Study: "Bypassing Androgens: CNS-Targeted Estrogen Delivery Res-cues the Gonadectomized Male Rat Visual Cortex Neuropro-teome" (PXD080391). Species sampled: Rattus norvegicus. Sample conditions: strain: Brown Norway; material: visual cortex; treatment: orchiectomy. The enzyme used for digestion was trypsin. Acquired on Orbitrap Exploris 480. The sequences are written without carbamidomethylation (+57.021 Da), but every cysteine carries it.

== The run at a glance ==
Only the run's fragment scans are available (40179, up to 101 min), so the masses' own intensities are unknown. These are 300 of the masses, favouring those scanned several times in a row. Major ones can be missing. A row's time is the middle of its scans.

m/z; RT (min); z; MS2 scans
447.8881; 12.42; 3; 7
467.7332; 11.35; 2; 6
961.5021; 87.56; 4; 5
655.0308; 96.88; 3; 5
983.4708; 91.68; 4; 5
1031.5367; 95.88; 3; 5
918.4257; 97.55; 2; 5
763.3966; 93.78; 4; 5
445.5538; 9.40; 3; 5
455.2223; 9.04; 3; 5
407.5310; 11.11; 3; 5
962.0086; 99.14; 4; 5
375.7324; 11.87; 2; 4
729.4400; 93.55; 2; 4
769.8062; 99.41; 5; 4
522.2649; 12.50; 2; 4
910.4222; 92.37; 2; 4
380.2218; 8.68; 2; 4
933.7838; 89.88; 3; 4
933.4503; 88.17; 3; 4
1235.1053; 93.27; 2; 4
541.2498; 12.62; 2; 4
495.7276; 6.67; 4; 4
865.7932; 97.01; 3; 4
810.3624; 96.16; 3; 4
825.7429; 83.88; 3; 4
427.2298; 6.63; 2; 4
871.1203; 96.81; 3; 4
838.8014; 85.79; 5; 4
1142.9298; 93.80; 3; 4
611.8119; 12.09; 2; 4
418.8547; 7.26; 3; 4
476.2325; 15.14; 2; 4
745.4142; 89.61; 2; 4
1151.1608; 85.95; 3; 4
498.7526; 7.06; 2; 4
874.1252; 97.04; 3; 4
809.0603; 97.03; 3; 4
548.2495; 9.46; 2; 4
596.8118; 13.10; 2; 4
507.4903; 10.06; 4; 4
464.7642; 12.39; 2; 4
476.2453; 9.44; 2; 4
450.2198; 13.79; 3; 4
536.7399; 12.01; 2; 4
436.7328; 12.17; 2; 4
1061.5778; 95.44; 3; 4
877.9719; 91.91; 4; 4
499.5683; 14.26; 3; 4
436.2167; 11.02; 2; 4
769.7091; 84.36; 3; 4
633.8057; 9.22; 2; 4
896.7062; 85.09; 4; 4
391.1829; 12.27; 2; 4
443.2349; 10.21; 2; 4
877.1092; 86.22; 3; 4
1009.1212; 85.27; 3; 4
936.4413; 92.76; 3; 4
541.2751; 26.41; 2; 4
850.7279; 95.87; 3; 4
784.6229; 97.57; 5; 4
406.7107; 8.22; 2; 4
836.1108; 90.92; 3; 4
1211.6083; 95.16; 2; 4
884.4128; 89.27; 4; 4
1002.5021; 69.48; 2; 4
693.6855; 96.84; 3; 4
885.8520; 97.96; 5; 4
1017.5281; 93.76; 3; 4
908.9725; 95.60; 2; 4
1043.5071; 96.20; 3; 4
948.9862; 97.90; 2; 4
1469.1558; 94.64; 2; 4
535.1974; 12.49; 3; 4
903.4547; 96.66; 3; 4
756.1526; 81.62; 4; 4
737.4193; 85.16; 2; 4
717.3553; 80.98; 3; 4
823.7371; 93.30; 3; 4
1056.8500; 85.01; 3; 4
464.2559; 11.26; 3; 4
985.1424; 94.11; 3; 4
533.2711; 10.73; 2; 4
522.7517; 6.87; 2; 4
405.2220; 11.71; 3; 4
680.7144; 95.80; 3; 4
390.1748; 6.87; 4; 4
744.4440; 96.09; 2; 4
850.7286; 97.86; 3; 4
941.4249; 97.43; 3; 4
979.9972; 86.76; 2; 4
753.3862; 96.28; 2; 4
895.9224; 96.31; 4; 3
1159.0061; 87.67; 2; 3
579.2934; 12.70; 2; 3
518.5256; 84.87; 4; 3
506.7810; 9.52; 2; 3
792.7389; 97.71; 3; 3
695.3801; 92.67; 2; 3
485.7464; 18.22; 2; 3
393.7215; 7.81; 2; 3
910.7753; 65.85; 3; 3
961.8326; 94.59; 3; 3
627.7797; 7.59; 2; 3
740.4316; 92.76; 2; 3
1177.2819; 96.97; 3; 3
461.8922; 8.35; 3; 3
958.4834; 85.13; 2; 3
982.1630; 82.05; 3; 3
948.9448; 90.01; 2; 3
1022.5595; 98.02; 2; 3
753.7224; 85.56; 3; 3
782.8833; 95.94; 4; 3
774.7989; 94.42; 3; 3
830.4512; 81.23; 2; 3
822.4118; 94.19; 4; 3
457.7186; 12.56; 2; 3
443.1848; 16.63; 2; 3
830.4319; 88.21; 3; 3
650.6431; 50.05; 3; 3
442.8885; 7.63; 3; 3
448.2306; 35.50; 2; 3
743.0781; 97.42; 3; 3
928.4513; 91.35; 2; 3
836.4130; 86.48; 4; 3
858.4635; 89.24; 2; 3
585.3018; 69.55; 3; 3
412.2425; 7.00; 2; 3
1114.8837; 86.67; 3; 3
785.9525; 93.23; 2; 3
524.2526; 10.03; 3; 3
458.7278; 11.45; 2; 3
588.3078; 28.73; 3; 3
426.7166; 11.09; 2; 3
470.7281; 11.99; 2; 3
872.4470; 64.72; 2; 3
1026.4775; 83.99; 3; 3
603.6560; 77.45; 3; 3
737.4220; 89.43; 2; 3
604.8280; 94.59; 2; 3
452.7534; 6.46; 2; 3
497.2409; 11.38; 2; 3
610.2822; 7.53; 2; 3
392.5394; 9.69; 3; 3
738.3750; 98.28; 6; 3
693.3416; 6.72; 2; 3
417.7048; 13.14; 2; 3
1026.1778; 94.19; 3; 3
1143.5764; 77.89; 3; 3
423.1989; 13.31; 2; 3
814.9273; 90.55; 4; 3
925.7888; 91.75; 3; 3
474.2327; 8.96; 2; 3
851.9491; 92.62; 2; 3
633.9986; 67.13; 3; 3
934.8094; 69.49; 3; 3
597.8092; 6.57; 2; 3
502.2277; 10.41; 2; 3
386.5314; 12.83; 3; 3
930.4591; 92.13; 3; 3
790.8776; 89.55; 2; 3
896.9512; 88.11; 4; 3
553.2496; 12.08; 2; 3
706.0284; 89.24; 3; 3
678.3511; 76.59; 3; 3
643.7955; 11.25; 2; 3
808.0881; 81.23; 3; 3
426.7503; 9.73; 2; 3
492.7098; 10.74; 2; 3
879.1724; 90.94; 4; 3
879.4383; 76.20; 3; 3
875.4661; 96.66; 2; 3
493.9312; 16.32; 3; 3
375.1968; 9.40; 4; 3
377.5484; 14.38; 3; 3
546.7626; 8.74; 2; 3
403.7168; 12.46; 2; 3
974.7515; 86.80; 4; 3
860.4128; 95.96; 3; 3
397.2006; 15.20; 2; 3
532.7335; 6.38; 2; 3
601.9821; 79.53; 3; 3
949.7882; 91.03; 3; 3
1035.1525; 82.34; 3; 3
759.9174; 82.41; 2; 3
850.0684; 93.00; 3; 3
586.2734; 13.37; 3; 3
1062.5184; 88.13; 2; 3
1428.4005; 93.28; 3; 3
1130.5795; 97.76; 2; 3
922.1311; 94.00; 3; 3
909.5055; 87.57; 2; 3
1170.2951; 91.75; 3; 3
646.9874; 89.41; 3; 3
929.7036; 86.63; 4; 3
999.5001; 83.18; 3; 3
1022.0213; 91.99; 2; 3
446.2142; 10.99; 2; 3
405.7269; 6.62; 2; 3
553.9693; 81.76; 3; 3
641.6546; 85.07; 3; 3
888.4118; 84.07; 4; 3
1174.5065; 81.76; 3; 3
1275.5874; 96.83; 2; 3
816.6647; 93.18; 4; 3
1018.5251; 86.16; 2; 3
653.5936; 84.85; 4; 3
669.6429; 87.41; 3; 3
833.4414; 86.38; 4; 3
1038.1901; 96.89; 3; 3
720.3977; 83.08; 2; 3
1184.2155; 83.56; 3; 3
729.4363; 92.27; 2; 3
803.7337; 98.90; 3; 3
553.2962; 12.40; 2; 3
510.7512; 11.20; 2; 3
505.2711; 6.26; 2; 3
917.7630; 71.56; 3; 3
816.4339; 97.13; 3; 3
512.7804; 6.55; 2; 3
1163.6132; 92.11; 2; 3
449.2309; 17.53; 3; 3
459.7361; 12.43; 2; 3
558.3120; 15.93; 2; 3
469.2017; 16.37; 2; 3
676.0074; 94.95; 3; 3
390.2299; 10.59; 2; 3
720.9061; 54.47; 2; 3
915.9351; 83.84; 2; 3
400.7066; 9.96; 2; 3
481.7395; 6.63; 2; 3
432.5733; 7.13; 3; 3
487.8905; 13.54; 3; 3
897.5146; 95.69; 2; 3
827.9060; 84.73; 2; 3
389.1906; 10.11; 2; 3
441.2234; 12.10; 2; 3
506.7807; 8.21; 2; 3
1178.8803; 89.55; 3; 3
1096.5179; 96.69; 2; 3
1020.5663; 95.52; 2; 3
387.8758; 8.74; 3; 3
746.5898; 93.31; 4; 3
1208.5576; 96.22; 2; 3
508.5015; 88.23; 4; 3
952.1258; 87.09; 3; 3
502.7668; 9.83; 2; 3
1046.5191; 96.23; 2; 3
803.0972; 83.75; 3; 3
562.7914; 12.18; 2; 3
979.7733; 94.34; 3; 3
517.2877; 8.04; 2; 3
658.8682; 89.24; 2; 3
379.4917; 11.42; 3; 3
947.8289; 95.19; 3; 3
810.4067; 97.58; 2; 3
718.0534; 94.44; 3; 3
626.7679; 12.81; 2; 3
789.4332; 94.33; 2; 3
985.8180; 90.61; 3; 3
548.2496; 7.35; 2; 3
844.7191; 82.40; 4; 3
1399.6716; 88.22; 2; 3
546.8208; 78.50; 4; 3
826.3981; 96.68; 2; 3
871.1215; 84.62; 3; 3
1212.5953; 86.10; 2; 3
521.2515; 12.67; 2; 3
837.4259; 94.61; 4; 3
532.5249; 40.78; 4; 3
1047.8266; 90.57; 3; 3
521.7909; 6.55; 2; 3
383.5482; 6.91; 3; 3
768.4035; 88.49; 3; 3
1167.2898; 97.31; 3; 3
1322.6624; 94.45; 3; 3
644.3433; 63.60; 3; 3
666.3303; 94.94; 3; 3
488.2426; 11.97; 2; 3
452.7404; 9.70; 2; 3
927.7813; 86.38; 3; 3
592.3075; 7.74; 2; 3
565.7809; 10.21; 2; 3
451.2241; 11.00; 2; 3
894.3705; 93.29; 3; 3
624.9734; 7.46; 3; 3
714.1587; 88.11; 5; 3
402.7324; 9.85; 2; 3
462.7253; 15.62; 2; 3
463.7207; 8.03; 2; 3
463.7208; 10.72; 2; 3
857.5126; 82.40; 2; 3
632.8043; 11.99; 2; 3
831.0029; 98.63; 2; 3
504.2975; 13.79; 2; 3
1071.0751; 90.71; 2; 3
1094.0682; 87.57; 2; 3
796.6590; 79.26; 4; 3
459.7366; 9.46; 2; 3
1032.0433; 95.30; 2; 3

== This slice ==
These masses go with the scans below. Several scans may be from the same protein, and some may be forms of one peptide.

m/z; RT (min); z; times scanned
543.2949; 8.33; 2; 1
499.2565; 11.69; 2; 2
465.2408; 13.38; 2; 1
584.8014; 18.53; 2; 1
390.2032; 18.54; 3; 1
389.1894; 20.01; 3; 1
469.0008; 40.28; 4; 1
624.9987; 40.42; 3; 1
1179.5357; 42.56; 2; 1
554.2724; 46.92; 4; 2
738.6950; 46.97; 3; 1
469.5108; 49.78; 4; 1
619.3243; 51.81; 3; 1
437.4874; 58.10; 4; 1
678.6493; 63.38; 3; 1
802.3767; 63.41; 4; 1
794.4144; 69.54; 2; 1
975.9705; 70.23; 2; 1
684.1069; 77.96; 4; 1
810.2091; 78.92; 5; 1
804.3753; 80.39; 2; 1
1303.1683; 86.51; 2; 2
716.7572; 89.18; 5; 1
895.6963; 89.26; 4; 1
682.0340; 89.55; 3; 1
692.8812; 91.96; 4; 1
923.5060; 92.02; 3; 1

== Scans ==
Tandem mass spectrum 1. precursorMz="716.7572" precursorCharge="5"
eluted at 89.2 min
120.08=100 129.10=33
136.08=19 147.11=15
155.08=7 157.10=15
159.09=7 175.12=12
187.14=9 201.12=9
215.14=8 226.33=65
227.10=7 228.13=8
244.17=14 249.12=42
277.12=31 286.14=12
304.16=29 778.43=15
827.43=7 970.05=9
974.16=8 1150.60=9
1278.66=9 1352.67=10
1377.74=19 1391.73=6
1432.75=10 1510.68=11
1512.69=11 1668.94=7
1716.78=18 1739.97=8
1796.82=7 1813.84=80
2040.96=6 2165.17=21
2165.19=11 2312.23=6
Candidate: FEVGDIMLIRDHINLPGFCGQNPLRGPNDER
Match confidence: 0.90
Could also be: -
Fragment ions:
- imm F, 120.08
- VG-28 internal, 129.10
- PG internal, 155.08
- VG internal, 157.10
- y1, 175.12
- IN internal, 228.13
- a2, 249.12
- b2, 277.12
- EVG internal, 286.14
- y2, 304.16
- b14(2+), 827.43
- y12, 1352.67
- y13, 1512.69
- y15, 1716.78
- y16-17, 1796.82
- y16, 1813.84
- y18, 2040.96

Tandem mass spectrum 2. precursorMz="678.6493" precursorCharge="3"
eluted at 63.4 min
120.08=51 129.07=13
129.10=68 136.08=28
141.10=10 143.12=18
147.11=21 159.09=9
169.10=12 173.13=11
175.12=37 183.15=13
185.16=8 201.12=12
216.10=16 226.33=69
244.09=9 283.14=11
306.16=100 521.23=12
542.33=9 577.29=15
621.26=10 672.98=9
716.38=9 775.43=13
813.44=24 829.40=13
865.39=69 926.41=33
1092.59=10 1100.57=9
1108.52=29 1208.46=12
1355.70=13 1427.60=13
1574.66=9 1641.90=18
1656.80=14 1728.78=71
Candidate: FGVRFPAMSDAYDRDMR
Match confidence: 0.99
Could also be: -
Fragment ions:
- imm F, 120.08
- imm Y, 136.08
- PA-28 internal, 141.10
- PA internal, 169.10
- y1, 175.12
- y2, 306.16
- y8(2+), 521.23
- y4, 577.29
- precursor-17(3+), 672.98
- b7, 775.43
- y7, 926.41
- b10, 1108.52
- y12, 1427.60
- y13, 1574.66
- b15, 1728.78

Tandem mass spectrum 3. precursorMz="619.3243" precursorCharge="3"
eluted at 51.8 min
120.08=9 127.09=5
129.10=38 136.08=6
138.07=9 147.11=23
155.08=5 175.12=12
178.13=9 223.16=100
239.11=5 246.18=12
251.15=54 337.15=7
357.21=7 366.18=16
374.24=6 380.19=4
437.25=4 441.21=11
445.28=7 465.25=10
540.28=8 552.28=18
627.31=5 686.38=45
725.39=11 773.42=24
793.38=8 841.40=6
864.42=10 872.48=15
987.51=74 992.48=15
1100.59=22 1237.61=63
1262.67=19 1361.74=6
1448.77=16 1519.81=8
Candidate: (pyro)-QAGPASVPLRTEDEFKK
Match confidence: 0.90
Could also be: -
Fragment ions:
- imm F, 120.08
- y1-18, 129.10
- y1, 147.11
- a2, 155.08
- b4, 337.15
- y10, 1262.67
- y11, 1361.74
- y12, 1448.77
- y13, 1519.81

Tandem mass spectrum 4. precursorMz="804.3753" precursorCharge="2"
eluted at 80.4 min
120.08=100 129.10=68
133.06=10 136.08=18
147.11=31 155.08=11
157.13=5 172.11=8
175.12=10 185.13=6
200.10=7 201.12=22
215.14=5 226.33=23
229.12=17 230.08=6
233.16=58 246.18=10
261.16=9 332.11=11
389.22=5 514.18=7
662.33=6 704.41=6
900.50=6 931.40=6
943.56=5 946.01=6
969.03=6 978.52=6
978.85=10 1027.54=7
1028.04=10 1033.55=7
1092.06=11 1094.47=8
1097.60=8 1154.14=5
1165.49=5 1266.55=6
Candidate: DLLTAYYDVDYEK
Match confidence: 0.99
Could also be: -
Fragment ions:
- y1-18, 129.10
- imm Y, 136.08
- y1, 147.11
- a2, 201.12
- b2, 229.12
- y7, 931.40
- y8, 1094.47
- y9, 1165.49
- y10, 1266.55

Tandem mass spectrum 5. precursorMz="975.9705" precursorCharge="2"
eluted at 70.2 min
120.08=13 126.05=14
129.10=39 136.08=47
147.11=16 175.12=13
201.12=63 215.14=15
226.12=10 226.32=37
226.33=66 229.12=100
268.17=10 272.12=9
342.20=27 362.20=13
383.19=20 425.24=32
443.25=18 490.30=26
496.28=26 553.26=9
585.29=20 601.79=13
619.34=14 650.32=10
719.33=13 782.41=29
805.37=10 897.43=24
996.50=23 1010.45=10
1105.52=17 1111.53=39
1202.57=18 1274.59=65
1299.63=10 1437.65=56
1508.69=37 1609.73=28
Relative to scan 4, this peptide measures about 343.19 Da heavier. The peaks in common include scan 4's b2 and y1. Moved by the same mass: that scan's y7 to 1274.59 (y10 here), y8 to 1437.65 (y11 here), y9 to 1508.69 (y12 here), y10 to 1609.73 (y13 here).
Candidate: DLLTAYYDVDYEKNTK
Match confidence: 0.99
Could also be: -
Fragment ions:
- y1-18, 129.10
- imm Y, 136.08
- y1, 147.11
- a2, 201.12
- LT internal, 215.14
- b2, 229.12
- b3, 342.20
- y3, 362.20
- b4-18, 425.24
- b4, 443.25
- y4, 490.30
- b5-18, 496.28
- y5, 619.34
- y11(2+), 719.33
- y6, 782.41
- y13(2+), 805.37
- y7, 897.43
- y8, 996.50
- y9, 1111.53
- y10, 1274.59
- y11, 1437.65
- y12, 1508.69
- y13, 1609.73

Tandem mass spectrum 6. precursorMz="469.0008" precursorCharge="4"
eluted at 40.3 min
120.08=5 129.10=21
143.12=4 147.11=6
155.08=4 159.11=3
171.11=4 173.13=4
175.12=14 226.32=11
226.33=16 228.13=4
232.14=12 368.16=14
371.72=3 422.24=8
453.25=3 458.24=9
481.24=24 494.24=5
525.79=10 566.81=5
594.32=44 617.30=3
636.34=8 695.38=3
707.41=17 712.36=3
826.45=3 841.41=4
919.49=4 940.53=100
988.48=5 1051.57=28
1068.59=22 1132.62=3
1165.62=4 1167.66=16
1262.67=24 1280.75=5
Candidate: QAGPASVPLRTEDEFKK
Match confidence: 0.60
Could also be: -
Fragment ions:
- imm F, 120.08
- y1-18, 129.10
- y1, 147.11
- b6-18, 494.24
- y9, 1165.62
- y10, 1262.67

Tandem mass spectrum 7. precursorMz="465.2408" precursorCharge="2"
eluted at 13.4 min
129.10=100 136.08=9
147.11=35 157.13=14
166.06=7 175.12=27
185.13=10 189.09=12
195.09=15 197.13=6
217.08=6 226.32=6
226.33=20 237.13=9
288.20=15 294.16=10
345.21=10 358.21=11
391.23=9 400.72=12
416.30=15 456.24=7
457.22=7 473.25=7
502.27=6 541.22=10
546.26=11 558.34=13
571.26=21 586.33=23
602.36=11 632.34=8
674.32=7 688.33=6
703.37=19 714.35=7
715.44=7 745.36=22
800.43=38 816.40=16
Candidate: LAAQNQER
Match confidence: 0.90
Could also be: -
Fragment ions:
- a2, 157.13
- y1, 175.12
- b2, 185.13
- precursor-18(2+), 456.24
- y4, 546.26
- y5, 674.32
- y6, 745.36
- y7, 816.40
Probable second peptide in the scan: HGVYNPNK/2 at m/z 464.74, with y1 147.11, b2 195.09, b3 294.16, y3 358.21, b4 457.22, b5 571.26

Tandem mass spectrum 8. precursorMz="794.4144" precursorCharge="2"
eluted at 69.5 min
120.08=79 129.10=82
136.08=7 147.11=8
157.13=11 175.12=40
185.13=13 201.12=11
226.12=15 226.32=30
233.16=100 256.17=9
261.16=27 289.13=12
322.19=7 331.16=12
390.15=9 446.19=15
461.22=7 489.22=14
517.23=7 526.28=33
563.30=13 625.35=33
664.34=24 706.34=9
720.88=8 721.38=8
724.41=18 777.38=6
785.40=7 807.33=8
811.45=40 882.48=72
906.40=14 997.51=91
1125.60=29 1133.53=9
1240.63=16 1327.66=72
Candidate: FISDKDASVVGFFR
Match confidence: 0.99
Could also be: -
Fragment ions:
- imm F, 120.08
- y1, 175.12
- IS internal, 201.12
- a2, 233.16
- VVG internal, 256.17
- b2, 261.16
- y2, 322.19
- SDK internal, 331.16
- SDKD internal, 446.19
- y4, 526.28
- y10(2+), 563.30
- y5, 625.35
- y12(2+), 664.34
- b6, 706.34
- y13(2+), 720.88
- y13(2+)+i, 721.38
- y6, 724.41
- b7, 777.38
- precursor-18(2+), 785.40
- y7, 811.45
- y8, 882.48
- y9, 997.51
- y10, 1125.60
- y11, 1240.63
- y12, 1327.66

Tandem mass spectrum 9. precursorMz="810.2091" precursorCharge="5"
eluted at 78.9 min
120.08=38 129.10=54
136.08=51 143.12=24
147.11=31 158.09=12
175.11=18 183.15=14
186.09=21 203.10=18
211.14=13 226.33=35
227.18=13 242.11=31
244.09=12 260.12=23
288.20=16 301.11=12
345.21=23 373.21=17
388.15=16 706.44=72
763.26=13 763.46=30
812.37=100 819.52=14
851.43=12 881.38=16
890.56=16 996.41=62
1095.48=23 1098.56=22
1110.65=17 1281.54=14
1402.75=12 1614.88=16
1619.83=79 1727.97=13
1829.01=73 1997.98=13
Candidate: FAHTNVESLVKEYDDNGEGITIFRPLHLANKFEDK
Match confidence: 0.60
Could also be: -
Fragment ions:
- imm F, 120.08
- y1-18, 129.10
- imm Y, 136.08
- y1, 147.11
- GEG internal, 244.09
- NGE internal, 301.11
- y7, 851.43
- b10, 1098.56
- y13, 1614.88
- y14, 1727.97
- y15, 1829.01

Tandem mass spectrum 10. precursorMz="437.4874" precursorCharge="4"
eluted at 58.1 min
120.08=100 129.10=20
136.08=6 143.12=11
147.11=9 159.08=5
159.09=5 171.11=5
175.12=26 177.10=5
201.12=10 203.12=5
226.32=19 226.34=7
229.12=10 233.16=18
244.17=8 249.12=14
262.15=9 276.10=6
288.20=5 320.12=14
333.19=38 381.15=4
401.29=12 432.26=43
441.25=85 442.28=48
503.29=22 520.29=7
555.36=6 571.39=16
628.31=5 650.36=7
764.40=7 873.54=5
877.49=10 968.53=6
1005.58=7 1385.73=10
Candidate: TFLDAGHKLNFAVASR
Match confidence: 0.99
Could also be: -
Fragment ions:
- imm F, 120.08
- AV-28 internal, 143.12
- AS internal, 159.08
- AV internal, 171.11
- y1, 175.12
- LD-28 internal, 201.12
- LD internal, 229.12
- b2, 249.12
- y2, 262.15
- y3, 333.19
- DAGH internal, 381.15
- y4, 432.26
- y5, 503.29
- y6, 650.36
- y7, 764.40
- y8, 877.49
- y9, 1005.58
- y13, 1385.73

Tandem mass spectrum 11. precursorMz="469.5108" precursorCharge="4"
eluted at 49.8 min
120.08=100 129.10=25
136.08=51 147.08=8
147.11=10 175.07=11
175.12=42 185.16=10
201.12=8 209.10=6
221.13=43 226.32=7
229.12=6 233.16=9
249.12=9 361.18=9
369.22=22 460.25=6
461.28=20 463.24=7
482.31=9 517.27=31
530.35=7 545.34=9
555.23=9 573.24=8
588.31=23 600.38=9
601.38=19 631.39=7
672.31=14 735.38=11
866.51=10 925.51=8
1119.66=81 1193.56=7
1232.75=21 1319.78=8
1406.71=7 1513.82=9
Compared with scan 10, this peptide measures about 128.09 Da heavier. Shared peaks include scan 10's b2. Shifted by that mass: scan 10's y3 to 461.28 (y4 here), y5 to 631.39 (y6 here), y13 to 1513.82 (y14 here).
Candidate: TFLDAGHKLNFAVASRK
Match confidence: 0.90
Could also be: -
Fragment ions:
- imm F, 120.08
- y1-18, 129.10
- y1, 147.11
- a2, 221.13
- b2, 249.12
- y4, 461.28
- y6, 631.39
- y14, 1513.82

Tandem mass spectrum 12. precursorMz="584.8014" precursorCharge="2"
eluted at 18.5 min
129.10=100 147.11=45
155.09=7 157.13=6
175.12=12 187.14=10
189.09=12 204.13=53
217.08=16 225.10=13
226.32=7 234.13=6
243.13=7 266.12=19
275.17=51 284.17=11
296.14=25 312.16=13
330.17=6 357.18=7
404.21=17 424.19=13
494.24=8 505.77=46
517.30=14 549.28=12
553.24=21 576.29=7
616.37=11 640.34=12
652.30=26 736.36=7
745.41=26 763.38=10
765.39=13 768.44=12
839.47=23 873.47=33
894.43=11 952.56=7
Candidate: ASHQEVLEAGK
Match confidence: 0.99
Could also be: -
Fragment ions:
- y1-18, 129.10
- y1, 147.11
- y2, 204.13
- SH internal, 225.10
- LE internal, 243.13
- HQ internal, 266.12
- y3, 275.17
- b3, 296.14
- QEV internal, 357.18
- y4, 404.21
- b4, 424.19
- HQEV internal, 494.24
- y9(2+), 505.77
- y5, 517.30
- y10(2+), 549.28
- b5, 553.24
- precursor-17(2+), 576.29
- y6, 616.37
- b6, 652.30
- y7, 745.41
- b7, 765.39
- y8, 873.47
- b8, 894.43

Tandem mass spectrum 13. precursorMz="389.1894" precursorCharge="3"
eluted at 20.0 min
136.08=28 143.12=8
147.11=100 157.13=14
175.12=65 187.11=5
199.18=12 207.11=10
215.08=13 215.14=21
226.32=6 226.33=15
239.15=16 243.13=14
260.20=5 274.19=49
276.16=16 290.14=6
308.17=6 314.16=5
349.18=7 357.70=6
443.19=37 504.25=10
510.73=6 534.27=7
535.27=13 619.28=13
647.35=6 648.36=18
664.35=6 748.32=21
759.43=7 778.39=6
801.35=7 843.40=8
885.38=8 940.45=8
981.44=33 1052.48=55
Candidate: LAYNEREDR
Match confidence: 0.85
Could also be: -
Fragment ions:
- imm Y, 136.08
- a2, 157.13
- y1, 175.12
- y2, 290.14
- y6-17, 801.35
- y7, 981.44
- y8, 1052.48

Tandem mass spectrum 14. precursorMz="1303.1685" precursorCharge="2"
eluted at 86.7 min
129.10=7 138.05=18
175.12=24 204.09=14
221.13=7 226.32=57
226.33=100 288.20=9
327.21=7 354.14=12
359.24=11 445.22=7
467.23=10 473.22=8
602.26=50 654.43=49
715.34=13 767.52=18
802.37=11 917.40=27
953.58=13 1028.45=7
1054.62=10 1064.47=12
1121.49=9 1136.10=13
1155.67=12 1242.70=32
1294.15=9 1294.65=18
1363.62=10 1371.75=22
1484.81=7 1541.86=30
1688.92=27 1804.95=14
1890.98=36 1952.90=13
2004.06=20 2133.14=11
Candidate: TFSHELSDFGLESTTGEIPVVAIR
Match confidence: 0.90
Could also be: -
Fragment ions:
- y1, 175.12
- a2, 221.13
- y2, 288.20
- SHE internal, 354.14
- y3, 359.24
- a4, 445.22
- SHEL internal, 467.23
- b4, 473.22
- b5, 602.26
- y6, 654.43
- b6, 715.34
- y7, 767.52
- b7, 802.37
- b8, 917.40
- y9, 953.58
- y10, 1054.62
- b9, 1064.47
- b10, 1121.49
- y11, 1155.67
- y12, 1242.70
- precursor-18(2+), 1294.15
- precursor-17(2+), 1294.65
- b12, 1363.62
- y13, 1371.75
- y15, 1541.86
- y16, 1688.92
- y18, 1890.98
- y19, 2004.06

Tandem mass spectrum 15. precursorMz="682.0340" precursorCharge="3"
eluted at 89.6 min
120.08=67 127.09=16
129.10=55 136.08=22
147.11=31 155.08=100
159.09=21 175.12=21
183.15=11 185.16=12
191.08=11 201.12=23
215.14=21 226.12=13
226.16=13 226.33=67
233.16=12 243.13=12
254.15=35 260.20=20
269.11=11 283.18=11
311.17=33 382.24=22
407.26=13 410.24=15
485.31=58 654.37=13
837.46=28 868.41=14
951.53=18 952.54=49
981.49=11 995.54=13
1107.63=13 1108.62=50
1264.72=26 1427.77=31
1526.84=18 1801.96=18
Candidate: LEQFVSILMESIPPRER
Match confidence: 0.90
Could also be: -
Fragment ions:
- imm F, 120.08
- y1, 175.12
- a2, 215.14
- b2, 243.13
- y5, 654.37
- y14(2+), 837.46
- y12, 1427.77
- y13, 1526.84
- y15, 1801.96

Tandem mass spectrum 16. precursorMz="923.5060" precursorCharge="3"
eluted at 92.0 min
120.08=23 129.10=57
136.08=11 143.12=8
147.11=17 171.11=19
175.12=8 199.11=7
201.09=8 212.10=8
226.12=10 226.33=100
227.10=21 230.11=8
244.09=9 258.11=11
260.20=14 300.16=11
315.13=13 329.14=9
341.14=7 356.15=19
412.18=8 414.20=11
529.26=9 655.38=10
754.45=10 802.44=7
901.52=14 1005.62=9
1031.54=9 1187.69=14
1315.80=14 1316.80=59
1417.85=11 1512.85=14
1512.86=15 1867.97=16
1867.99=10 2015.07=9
Candidate: IKNEAVVFPEEPEVSEELKDLILK
Match confidence: 0.90
Could also be: -
Fragment ions:
- imm F, 120.08
- y1-18, 129.10
- y1, 147.11
- y2, 260.20
- EAV internal, 300.16
- NEA internal, 315.13
- PEE internal, 356.15
- NEAV internal, 414.20
- b6, 655.38
- b7, 754.45
- b8, 901.52
- y10, 1187.69
- y13, 1512.85
- y16, 1867.99
- y17, 2015.07

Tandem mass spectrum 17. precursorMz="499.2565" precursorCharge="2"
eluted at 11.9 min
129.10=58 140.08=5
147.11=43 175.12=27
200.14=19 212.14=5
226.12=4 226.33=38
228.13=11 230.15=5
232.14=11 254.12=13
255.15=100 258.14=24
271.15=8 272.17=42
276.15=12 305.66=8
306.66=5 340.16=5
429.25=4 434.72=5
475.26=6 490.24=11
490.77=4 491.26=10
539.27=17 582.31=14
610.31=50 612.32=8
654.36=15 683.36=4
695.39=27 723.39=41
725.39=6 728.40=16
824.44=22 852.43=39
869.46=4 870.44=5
Candidate: GSQAPQGGPAK
Match confidence: 0.90
Could also be: -
Fragment ions:
- y1-18, 129.10
- y1, 147.11
- y2-18, 200.14
- y5, 429.25
- y7, 654.36
- y8, 725.39
Probable second peptide in the scan: NRPGNALEK/2 at m/z 499.77, with b2 271.15, y2 276.15, b5 539.27, b6 610.31, b7 723.39, y7 728.40, b8 852.43

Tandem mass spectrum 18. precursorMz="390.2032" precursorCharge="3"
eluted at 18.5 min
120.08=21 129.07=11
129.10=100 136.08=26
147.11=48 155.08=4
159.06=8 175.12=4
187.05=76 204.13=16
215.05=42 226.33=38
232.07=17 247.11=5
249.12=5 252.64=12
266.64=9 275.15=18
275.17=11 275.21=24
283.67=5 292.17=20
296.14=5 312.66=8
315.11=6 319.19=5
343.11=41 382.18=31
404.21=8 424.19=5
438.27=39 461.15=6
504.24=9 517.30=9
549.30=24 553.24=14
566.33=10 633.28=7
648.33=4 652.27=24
Same neutral mass as scan 12, in a different charge state and at about the same time. The peaks in common include scan 12's b3, b4, b5, y1, y2, y3, y4 and y5.
Candidate: ASHQEVLEAGK
Match confidence: 0.90
Could also be: -
Fragment ions:
- y1-18, 129.10
- y1, 147.11
- y2, 204.13
- y3, 275.17
- b3, 296.14
- y4, 404.21
- b4, 424.19
- y5, 517.30
- b5, 553.24

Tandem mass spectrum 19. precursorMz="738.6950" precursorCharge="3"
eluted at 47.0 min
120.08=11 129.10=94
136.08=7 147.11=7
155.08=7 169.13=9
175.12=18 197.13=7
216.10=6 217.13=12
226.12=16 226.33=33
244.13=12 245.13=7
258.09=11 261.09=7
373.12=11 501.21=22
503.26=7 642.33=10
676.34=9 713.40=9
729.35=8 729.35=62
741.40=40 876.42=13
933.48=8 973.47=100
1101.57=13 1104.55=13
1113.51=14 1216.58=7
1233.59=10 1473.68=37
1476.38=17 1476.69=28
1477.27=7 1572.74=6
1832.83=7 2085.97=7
Candidate: KGPVMEVPCDKPFPEEQAR
Match confidence: 0.99
Could also be: -
Fragment ions:
- imm F, 120.08
- GP internal, 155.08
- PV-28 internal, 169.13
- y1, 175.12
- PV internal, 197.13
- PF-28 internal, 217.13
- DK internal, 244.13
- PF internal, 245.13
- PC internal, 258.09
- ME internal, 261.09
- PCD internal, 373.12
- PCDK internal, 501.21
- y4, 503.26
- b6, 642.33
- a7, 713.40
- y6, 729.35
- b7, 741.40
- y7, 876.42
- y8, 973.47
- y9, 1101.57
- b10, 1113.51
- y12, 1473.68
- y13, 1572.74
- y15, 1832.83
- y18, 2085.97

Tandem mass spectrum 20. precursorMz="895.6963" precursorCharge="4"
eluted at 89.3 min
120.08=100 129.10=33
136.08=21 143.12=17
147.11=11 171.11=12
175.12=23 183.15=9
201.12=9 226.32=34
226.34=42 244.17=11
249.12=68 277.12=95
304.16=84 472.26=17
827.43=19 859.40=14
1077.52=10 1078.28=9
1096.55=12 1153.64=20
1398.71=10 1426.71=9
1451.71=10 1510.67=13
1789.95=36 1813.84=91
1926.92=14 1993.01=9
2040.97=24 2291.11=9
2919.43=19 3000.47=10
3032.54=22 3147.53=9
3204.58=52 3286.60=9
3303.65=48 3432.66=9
Same neutral mass as scan 1, at another charge and at about the same time. The peaks in common include scan 1's b2, b14(2+), y1, y2, y16 and y18.
Candidate: FEVGDIMLIRDHINLPGFCGQNPLRGPNDER
Match confidence: 0.90
Could also be: -
Fragment ions:
- imm F, 120.08
- y1, 175.12
- a2, 249.12
- b2, 277.12
- y2, 304.16
- b14(2+), 827.43
- y19(2+), 1077.52
- a12, 1398.71
- b12, 1426.71
- y25-17(2+), 1451.71
- y16, 1813.84
- y17, 1926.92
- y18, 2040.97
- y20, 2291.11
- y25, 2919.43
- y26, 3032.54
- y27, 3147.53
- y28, 3204.58
- y29-17, 3286.60
- y29, 3303.65
- y30, 3432.66

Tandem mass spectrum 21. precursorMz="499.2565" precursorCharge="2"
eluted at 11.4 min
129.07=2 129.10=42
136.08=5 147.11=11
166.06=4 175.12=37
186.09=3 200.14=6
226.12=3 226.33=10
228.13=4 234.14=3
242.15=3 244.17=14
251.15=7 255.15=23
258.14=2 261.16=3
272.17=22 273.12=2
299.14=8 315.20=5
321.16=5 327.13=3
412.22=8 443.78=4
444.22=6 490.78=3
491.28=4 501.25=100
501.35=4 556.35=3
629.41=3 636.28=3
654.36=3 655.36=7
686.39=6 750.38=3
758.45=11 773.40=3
Candidate: GSQAPQGGPAK
Match confidence: 0.90
Could also be: -
Fragment ions:
- y1-18, 129.10
- y1, 147.11
- y2-18, 200.14
- b3, 273.12
- y3, 315.20
- b4-17, 327.13
- y5-17, 412.22
- y7, 654.36

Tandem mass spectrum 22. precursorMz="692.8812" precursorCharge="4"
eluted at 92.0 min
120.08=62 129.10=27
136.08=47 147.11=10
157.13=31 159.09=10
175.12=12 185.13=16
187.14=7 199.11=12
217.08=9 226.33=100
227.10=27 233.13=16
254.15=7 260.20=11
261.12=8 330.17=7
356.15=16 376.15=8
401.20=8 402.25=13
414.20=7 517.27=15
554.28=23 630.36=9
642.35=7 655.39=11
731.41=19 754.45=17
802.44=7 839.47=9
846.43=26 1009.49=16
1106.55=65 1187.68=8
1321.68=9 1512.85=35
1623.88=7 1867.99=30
The same neutral mass as scan 16, at another charge and at about the same time. Recurring here: scan 16's b7, y1, y2, y10, y13 and y16.
Candidate: IKNEAVVFPEEPEVSEELKDLILK
Match confidence: 0.90
Could also be: -
Fragment ions:
- imm F, 120.08
- y1-18, 129.10
- y1, 147.11
- y3(2+), 187.14
- y2, 260.20
- PEE internal, 356.15
- NEAV internal, 414.20
- b7, 754.45
- y10, 1187.68
- y13, 1512.85
- y14-18, 1623.88
- y16, 1867.99
Probable second peptide in the scan: ALSEIAGITLPYDTLDQVR/3 at m/z 692.37, with y1 175.12, b2 185.13, b4 401.20, y3 402.25, y4 517.27, y5 630.36, b7 642.35, y6 731.41, y7 846.43, y8 1009.49, y9 1106.55

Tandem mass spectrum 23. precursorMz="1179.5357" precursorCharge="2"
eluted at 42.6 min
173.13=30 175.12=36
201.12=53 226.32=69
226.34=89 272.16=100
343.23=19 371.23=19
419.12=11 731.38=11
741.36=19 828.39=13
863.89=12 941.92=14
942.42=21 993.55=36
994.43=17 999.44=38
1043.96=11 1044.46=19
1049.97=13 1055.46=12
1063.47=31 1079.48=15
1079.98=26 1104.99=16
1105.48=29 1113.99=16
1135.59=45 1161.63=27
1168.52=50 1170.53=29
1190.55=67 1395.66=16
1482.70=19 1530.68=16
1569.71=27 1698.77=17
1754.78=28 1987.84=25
Candidate: SLAVCEESSARPGGESHQDQTL
Match confidence: 0.99
Could also be: -
Fragment ions:
- a2, 173.13
- b2, 201.12
- b3, 272.16
- a4, 343.23
- b4, 371.23
- CEE internal, 419.12
- y6, 741.36
- y7, 828.39
- b18(2+), 941.92
- b18(2+)+i, 942.42
- y18(2+), 994.43
- b19(2+), 999.44
- y19(2+), 1043.96
- y19(2+)+i, 1044.46
- b20(2+), 1063.47
- y20(2+), 1079.48
- y20(2+)+i, 1079.98
- b21-18(2+), 1104.99
- b21-17(2+), 1105.48
- b21(2+), 1113.99
- y11, 1168.52
- precursor-18(2+), 1170.53
- b11, 1190.55
- y13, 1395.66
- y14, 1482.70
- b15, 1530.68
- y15, 1569.71
- y16, 1698.77
- b17, 1754.78
- y18, 1987.84

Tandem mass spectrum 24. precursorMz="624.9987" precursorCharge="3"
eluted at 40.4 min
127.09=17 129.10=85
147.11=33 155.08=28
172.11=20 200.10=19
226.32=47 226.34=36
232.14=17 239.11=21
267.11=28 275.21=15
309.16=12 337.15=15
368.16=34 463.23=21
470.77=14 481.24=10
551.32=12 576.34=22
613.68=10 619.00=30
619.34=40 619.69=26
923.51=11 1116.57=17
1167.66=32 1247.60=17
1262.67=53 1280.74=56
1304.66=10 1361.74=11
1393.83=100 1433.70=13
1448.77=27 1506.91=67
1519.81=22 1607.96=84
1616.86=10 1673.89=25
Against scan 3, the neutral mass is about 17.02 Da heavier. Recurring here: that scan's y1, y10, y11, y12 and y13.
Candidate: QAGPASVPLRTEDEFKK
Match confidence: 0.99
Could also be: -
Fragment ions:
- y1-18, 129.10
- y1, 147.11
- a2, 172.11
- b2, 200.10
- b3-18, 239.11
- y2, 275.21
- b4-17, 337.15
- y4, 551.32
- precursor-18(3+), 619.00
- precursor-18(3+)+i, 619.34
- y10, 1262.67
- b13-18, 1304.66
- y11, 1361.74
- b14-18, 1433.70
- y12, 1448.77
- y13, 1519.81
- y14, 1616.86
- y15, 1673.89

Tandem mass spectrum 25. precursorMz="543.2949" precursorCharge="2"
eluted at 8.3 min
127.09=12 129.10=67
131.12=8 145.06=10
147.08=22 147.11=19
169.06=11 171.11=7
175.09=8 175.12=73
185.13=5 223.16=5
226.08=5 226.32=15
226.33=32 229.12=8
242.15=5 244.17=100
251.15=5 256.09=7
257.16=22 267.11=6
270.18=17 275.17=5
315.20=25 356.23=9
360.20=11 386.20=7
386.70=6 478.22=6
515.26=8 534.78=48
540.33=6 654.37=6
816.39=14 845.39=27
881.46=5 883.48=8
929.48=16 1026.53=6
Candidate: RLAAQNQER
Match confidence: 0.99
Could also be: -
Fragment ions:
- y1, 175.12
- precursor-17(2+), 534.78
- b5, 540.33
- b6, 654.37
- y7, 816.39
- y8, 929.48

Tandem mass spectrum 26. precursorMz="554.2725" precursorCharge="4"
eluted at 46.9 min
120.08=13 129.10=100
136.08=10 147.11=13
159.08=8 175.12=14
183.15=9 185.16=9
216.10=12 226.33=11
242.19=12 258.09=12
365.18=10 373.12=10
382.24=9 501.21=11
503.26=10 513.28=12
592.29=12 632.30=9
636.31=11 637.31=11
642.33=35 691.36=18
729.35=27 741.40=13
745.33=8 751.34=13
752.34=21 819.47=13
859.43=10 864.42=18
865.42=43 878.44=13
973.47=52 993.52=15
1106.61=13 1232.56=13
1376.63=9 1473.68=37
The same neutral mass as scan 19, in a different charge state and at about the same time. The peaks in common include that scan's b6, b7, y1, y4, y6, y8 and y12.
Candidate: KGPVMEVPCDKPFPEEQAR
Match confidence: 0.99
Could also be: -
Fragment ions:
- imm F, 120.08
- y1, 175.12
- y6(2+), 365.18
- PCD internal, 373.12
- b4, 382.24
- PCDK internal, 501.21
- y4, 503.26
- b5, 513.28
- y5, 632.30
- b6, 642.33
- y6, 729.35
- b7, 741.40
- PCDKPF internal, 745.33
- y8, 973.47
- y11, 1376.63
- y12, 1473.68

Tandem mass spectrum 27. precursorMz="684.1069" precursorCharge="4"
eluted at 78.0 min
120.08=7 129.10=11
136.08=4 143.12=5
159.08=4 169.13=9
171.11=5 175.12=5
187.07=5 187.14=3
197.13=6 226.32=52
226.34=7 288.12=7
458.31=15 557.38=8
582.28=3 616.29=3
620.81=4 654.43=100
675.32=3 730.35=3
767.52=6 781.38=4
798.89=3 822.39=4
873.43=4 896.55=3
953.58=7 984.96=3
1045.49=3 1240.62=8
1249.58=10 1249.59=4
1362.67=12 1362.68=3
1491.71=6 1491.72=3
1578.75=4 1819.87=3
Against scan 14, this peptide measures about 128.08 Da heavier. Recurring here: scan 14's y1, y6, y7 and y9. Shifted by that mass: scan 14's b8 to 1045.49 (b9 here), b10 to 1249.58 (b11 here), b12 to 1491.71 (b13 here).
Candidate: KTFSHELSDFGLESTTGEIPVVAIR
Match confidence: 0.99
Could also be: -
Fragment ions:
- imm F, 120.08
- GL-28 internal, 143.12
- TG internal, 159.08
- PV-28 internal, 169.13
- GL internal, 171.11
- y1, 175.12
- GE internal, 187.07
- PV internal, 197.13
- TGE internal, 288.12
- y4, 458.31
- y5, 557.38
- b11-18(2+), 616.29
- y6, 654.43
- b6, 730.35
- y7, 767.52
- y8, 896.55
- y9, 953.58
- b9, 1045.49
- b11, 1249.58
- b12, 1362.67
- b13, 1491.71
- b14, 1578.75
- b17-18, 1819.87

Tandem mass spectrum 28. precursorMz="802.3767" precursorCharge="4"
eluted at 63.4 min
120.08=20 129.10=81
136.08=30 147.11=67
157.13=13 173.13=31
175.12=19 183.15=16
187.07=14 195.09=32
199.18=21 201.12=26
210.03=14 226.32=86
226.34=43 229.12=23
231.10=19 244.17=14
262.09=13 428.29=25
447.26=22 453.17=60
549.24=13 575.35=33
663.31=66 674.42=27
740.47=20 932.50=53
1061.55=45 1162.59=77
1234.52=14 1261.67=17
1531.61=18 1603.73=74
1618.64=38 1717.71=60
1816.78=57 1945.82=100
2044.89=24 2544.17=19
Candidate: HGEEPLPSEEEHCSVVEVTEEEVKNSVK
Match confidence: 0.99
Could also be: -
Fragment ions:
- y1-18, 129.10
- y1, 147.11
- VT-28 internal, 173.13
- GE internal, 187.07
- b2, 195.09
- VT internal, 201.12
- VE internal, 229.12
- TE internal, 231.10
- y4, 447.26
- b4, 453.17
- y5, 575.35
- b6, 663.31
- y6, 674.42
- y8, 932.50
- y9, 1061.55
- y10, 1162.59
- b11, 1234.52
- y11, 1261.67
- b13, 1531.61
- precursor(2+), 1603.73
- b14, 1618.64
- b15, 1717.71
- b16, 1816.78
- b17, 1945.82
- b18, 2044.89
- y22, 2544.17

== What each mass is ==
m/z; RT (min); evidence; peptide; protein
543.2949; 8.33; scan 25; RLAAQNQER; Arpp21
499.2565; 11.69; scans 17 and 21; GSQAPQGGPAK; Camkk1
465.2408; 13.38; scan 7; LAAQNQER; Arpp21
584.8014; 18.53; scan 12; ASHQEVLEAGK; Pnp
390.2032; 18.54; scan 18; ASHQEVLEAGK; Pnp
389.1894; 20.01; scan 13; LAYNEREDR; Camkk1
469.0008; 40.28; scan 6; QAGPASVPLRTEDEFKK (uncertain); Pdia3, if the peptide is right
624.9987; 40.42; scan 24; QAGPASVPLRTEDEFKK; Pdia3
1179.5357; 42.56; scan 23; SLAVCEESSARPGGESHQDQTL; Arpp21
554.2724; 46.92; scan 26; KGPVMEVPCDKPFPEEQAR; Camkk1
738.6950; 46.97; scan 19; KGPVMEVPCDKPFPEEQAR; Camkk1
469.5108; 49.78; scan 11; TFLDAGHKLNFAVASRK; Pdia3
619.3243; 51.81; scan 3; (pyro)-QAGPASVPLRTEDEFKK; Pdia3
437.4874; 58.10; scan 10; TFLDAGHKLNFAVASR; Pdia3
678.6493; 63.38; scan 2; FGVRFPAMSDAYDRDMR; Pnp
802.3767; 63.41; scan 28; HGEEPLPSEEEHCSVVEVTEEEVKNSVK; Camkk1
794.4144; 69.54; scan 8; FISDKDASVVGFFR; Pdia3
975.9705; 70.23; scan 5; DLLTAYYDVDYEKNTK; Pdia3
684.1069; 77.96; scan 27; KTFSHELSDFGLESTTGEIPVVAIR; Pdia3
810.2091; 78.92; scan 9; FAHTNVESLVKEYDDNGEGITIFRPLHLANKFEDK (uncertain); Pdia3, if the peptide is right
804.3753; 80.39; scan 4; DLLTAYYDVDYEK; Pdia3
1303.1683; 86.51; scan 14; TFSHELSDFGLESTTGEIPVVAIR; Pdia3
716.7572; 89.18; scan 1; FEVGDIMLIRDHINLPGFCGQNPLRGPNDER; Pnp
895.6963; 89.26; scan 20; FEVGDIMLIRDHINLPGFCGQNPLRGPNDER; Pnp
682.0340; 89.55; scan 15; LEQFVSILMESIPPRER; Pnp
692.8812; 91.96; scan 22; IKNEAVVFPEEPEVSEELKDLILK; Camkk1
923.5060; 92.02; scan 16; IKNEAVVFPEEPEVSEELKDLILK; Camkk1

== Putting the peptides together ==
- Scans 1, 2, 12, 15, 18 and 20: 4 peptides of Purine nucleoside phosphorylase (Pnp, P85973). These scans cover residues 124-171, 255-265 and 271-287 of its 289 residues.
- Scans 3, 4, 5, 8, 10, 11, 14, 24 and 27: 8 peptides of Protein disulfide-isomerase A3 (Pdia3, P11598). These scans cover residues 131-161, 259-274 and 289-329 of its 505 residues. Scans 6 and 9 may belong here too.
- Scans 7, 23 and 25: 3 peptides of Arpp-21 protein (Arpp21, A6I3K4). These scans cover residues 44-52 and 67-88 of its 88 residues.
- Scans 13, 16, 17, 19, 21, 22, 26 and 28: 5 peptides of Calcium/calmodulin-dependent protein kinase kinase 1 (Camkk1, P97756). These scans cover residues 144-152, 178-188, 235-253, 365-388 and 412-439 of its 505 residues.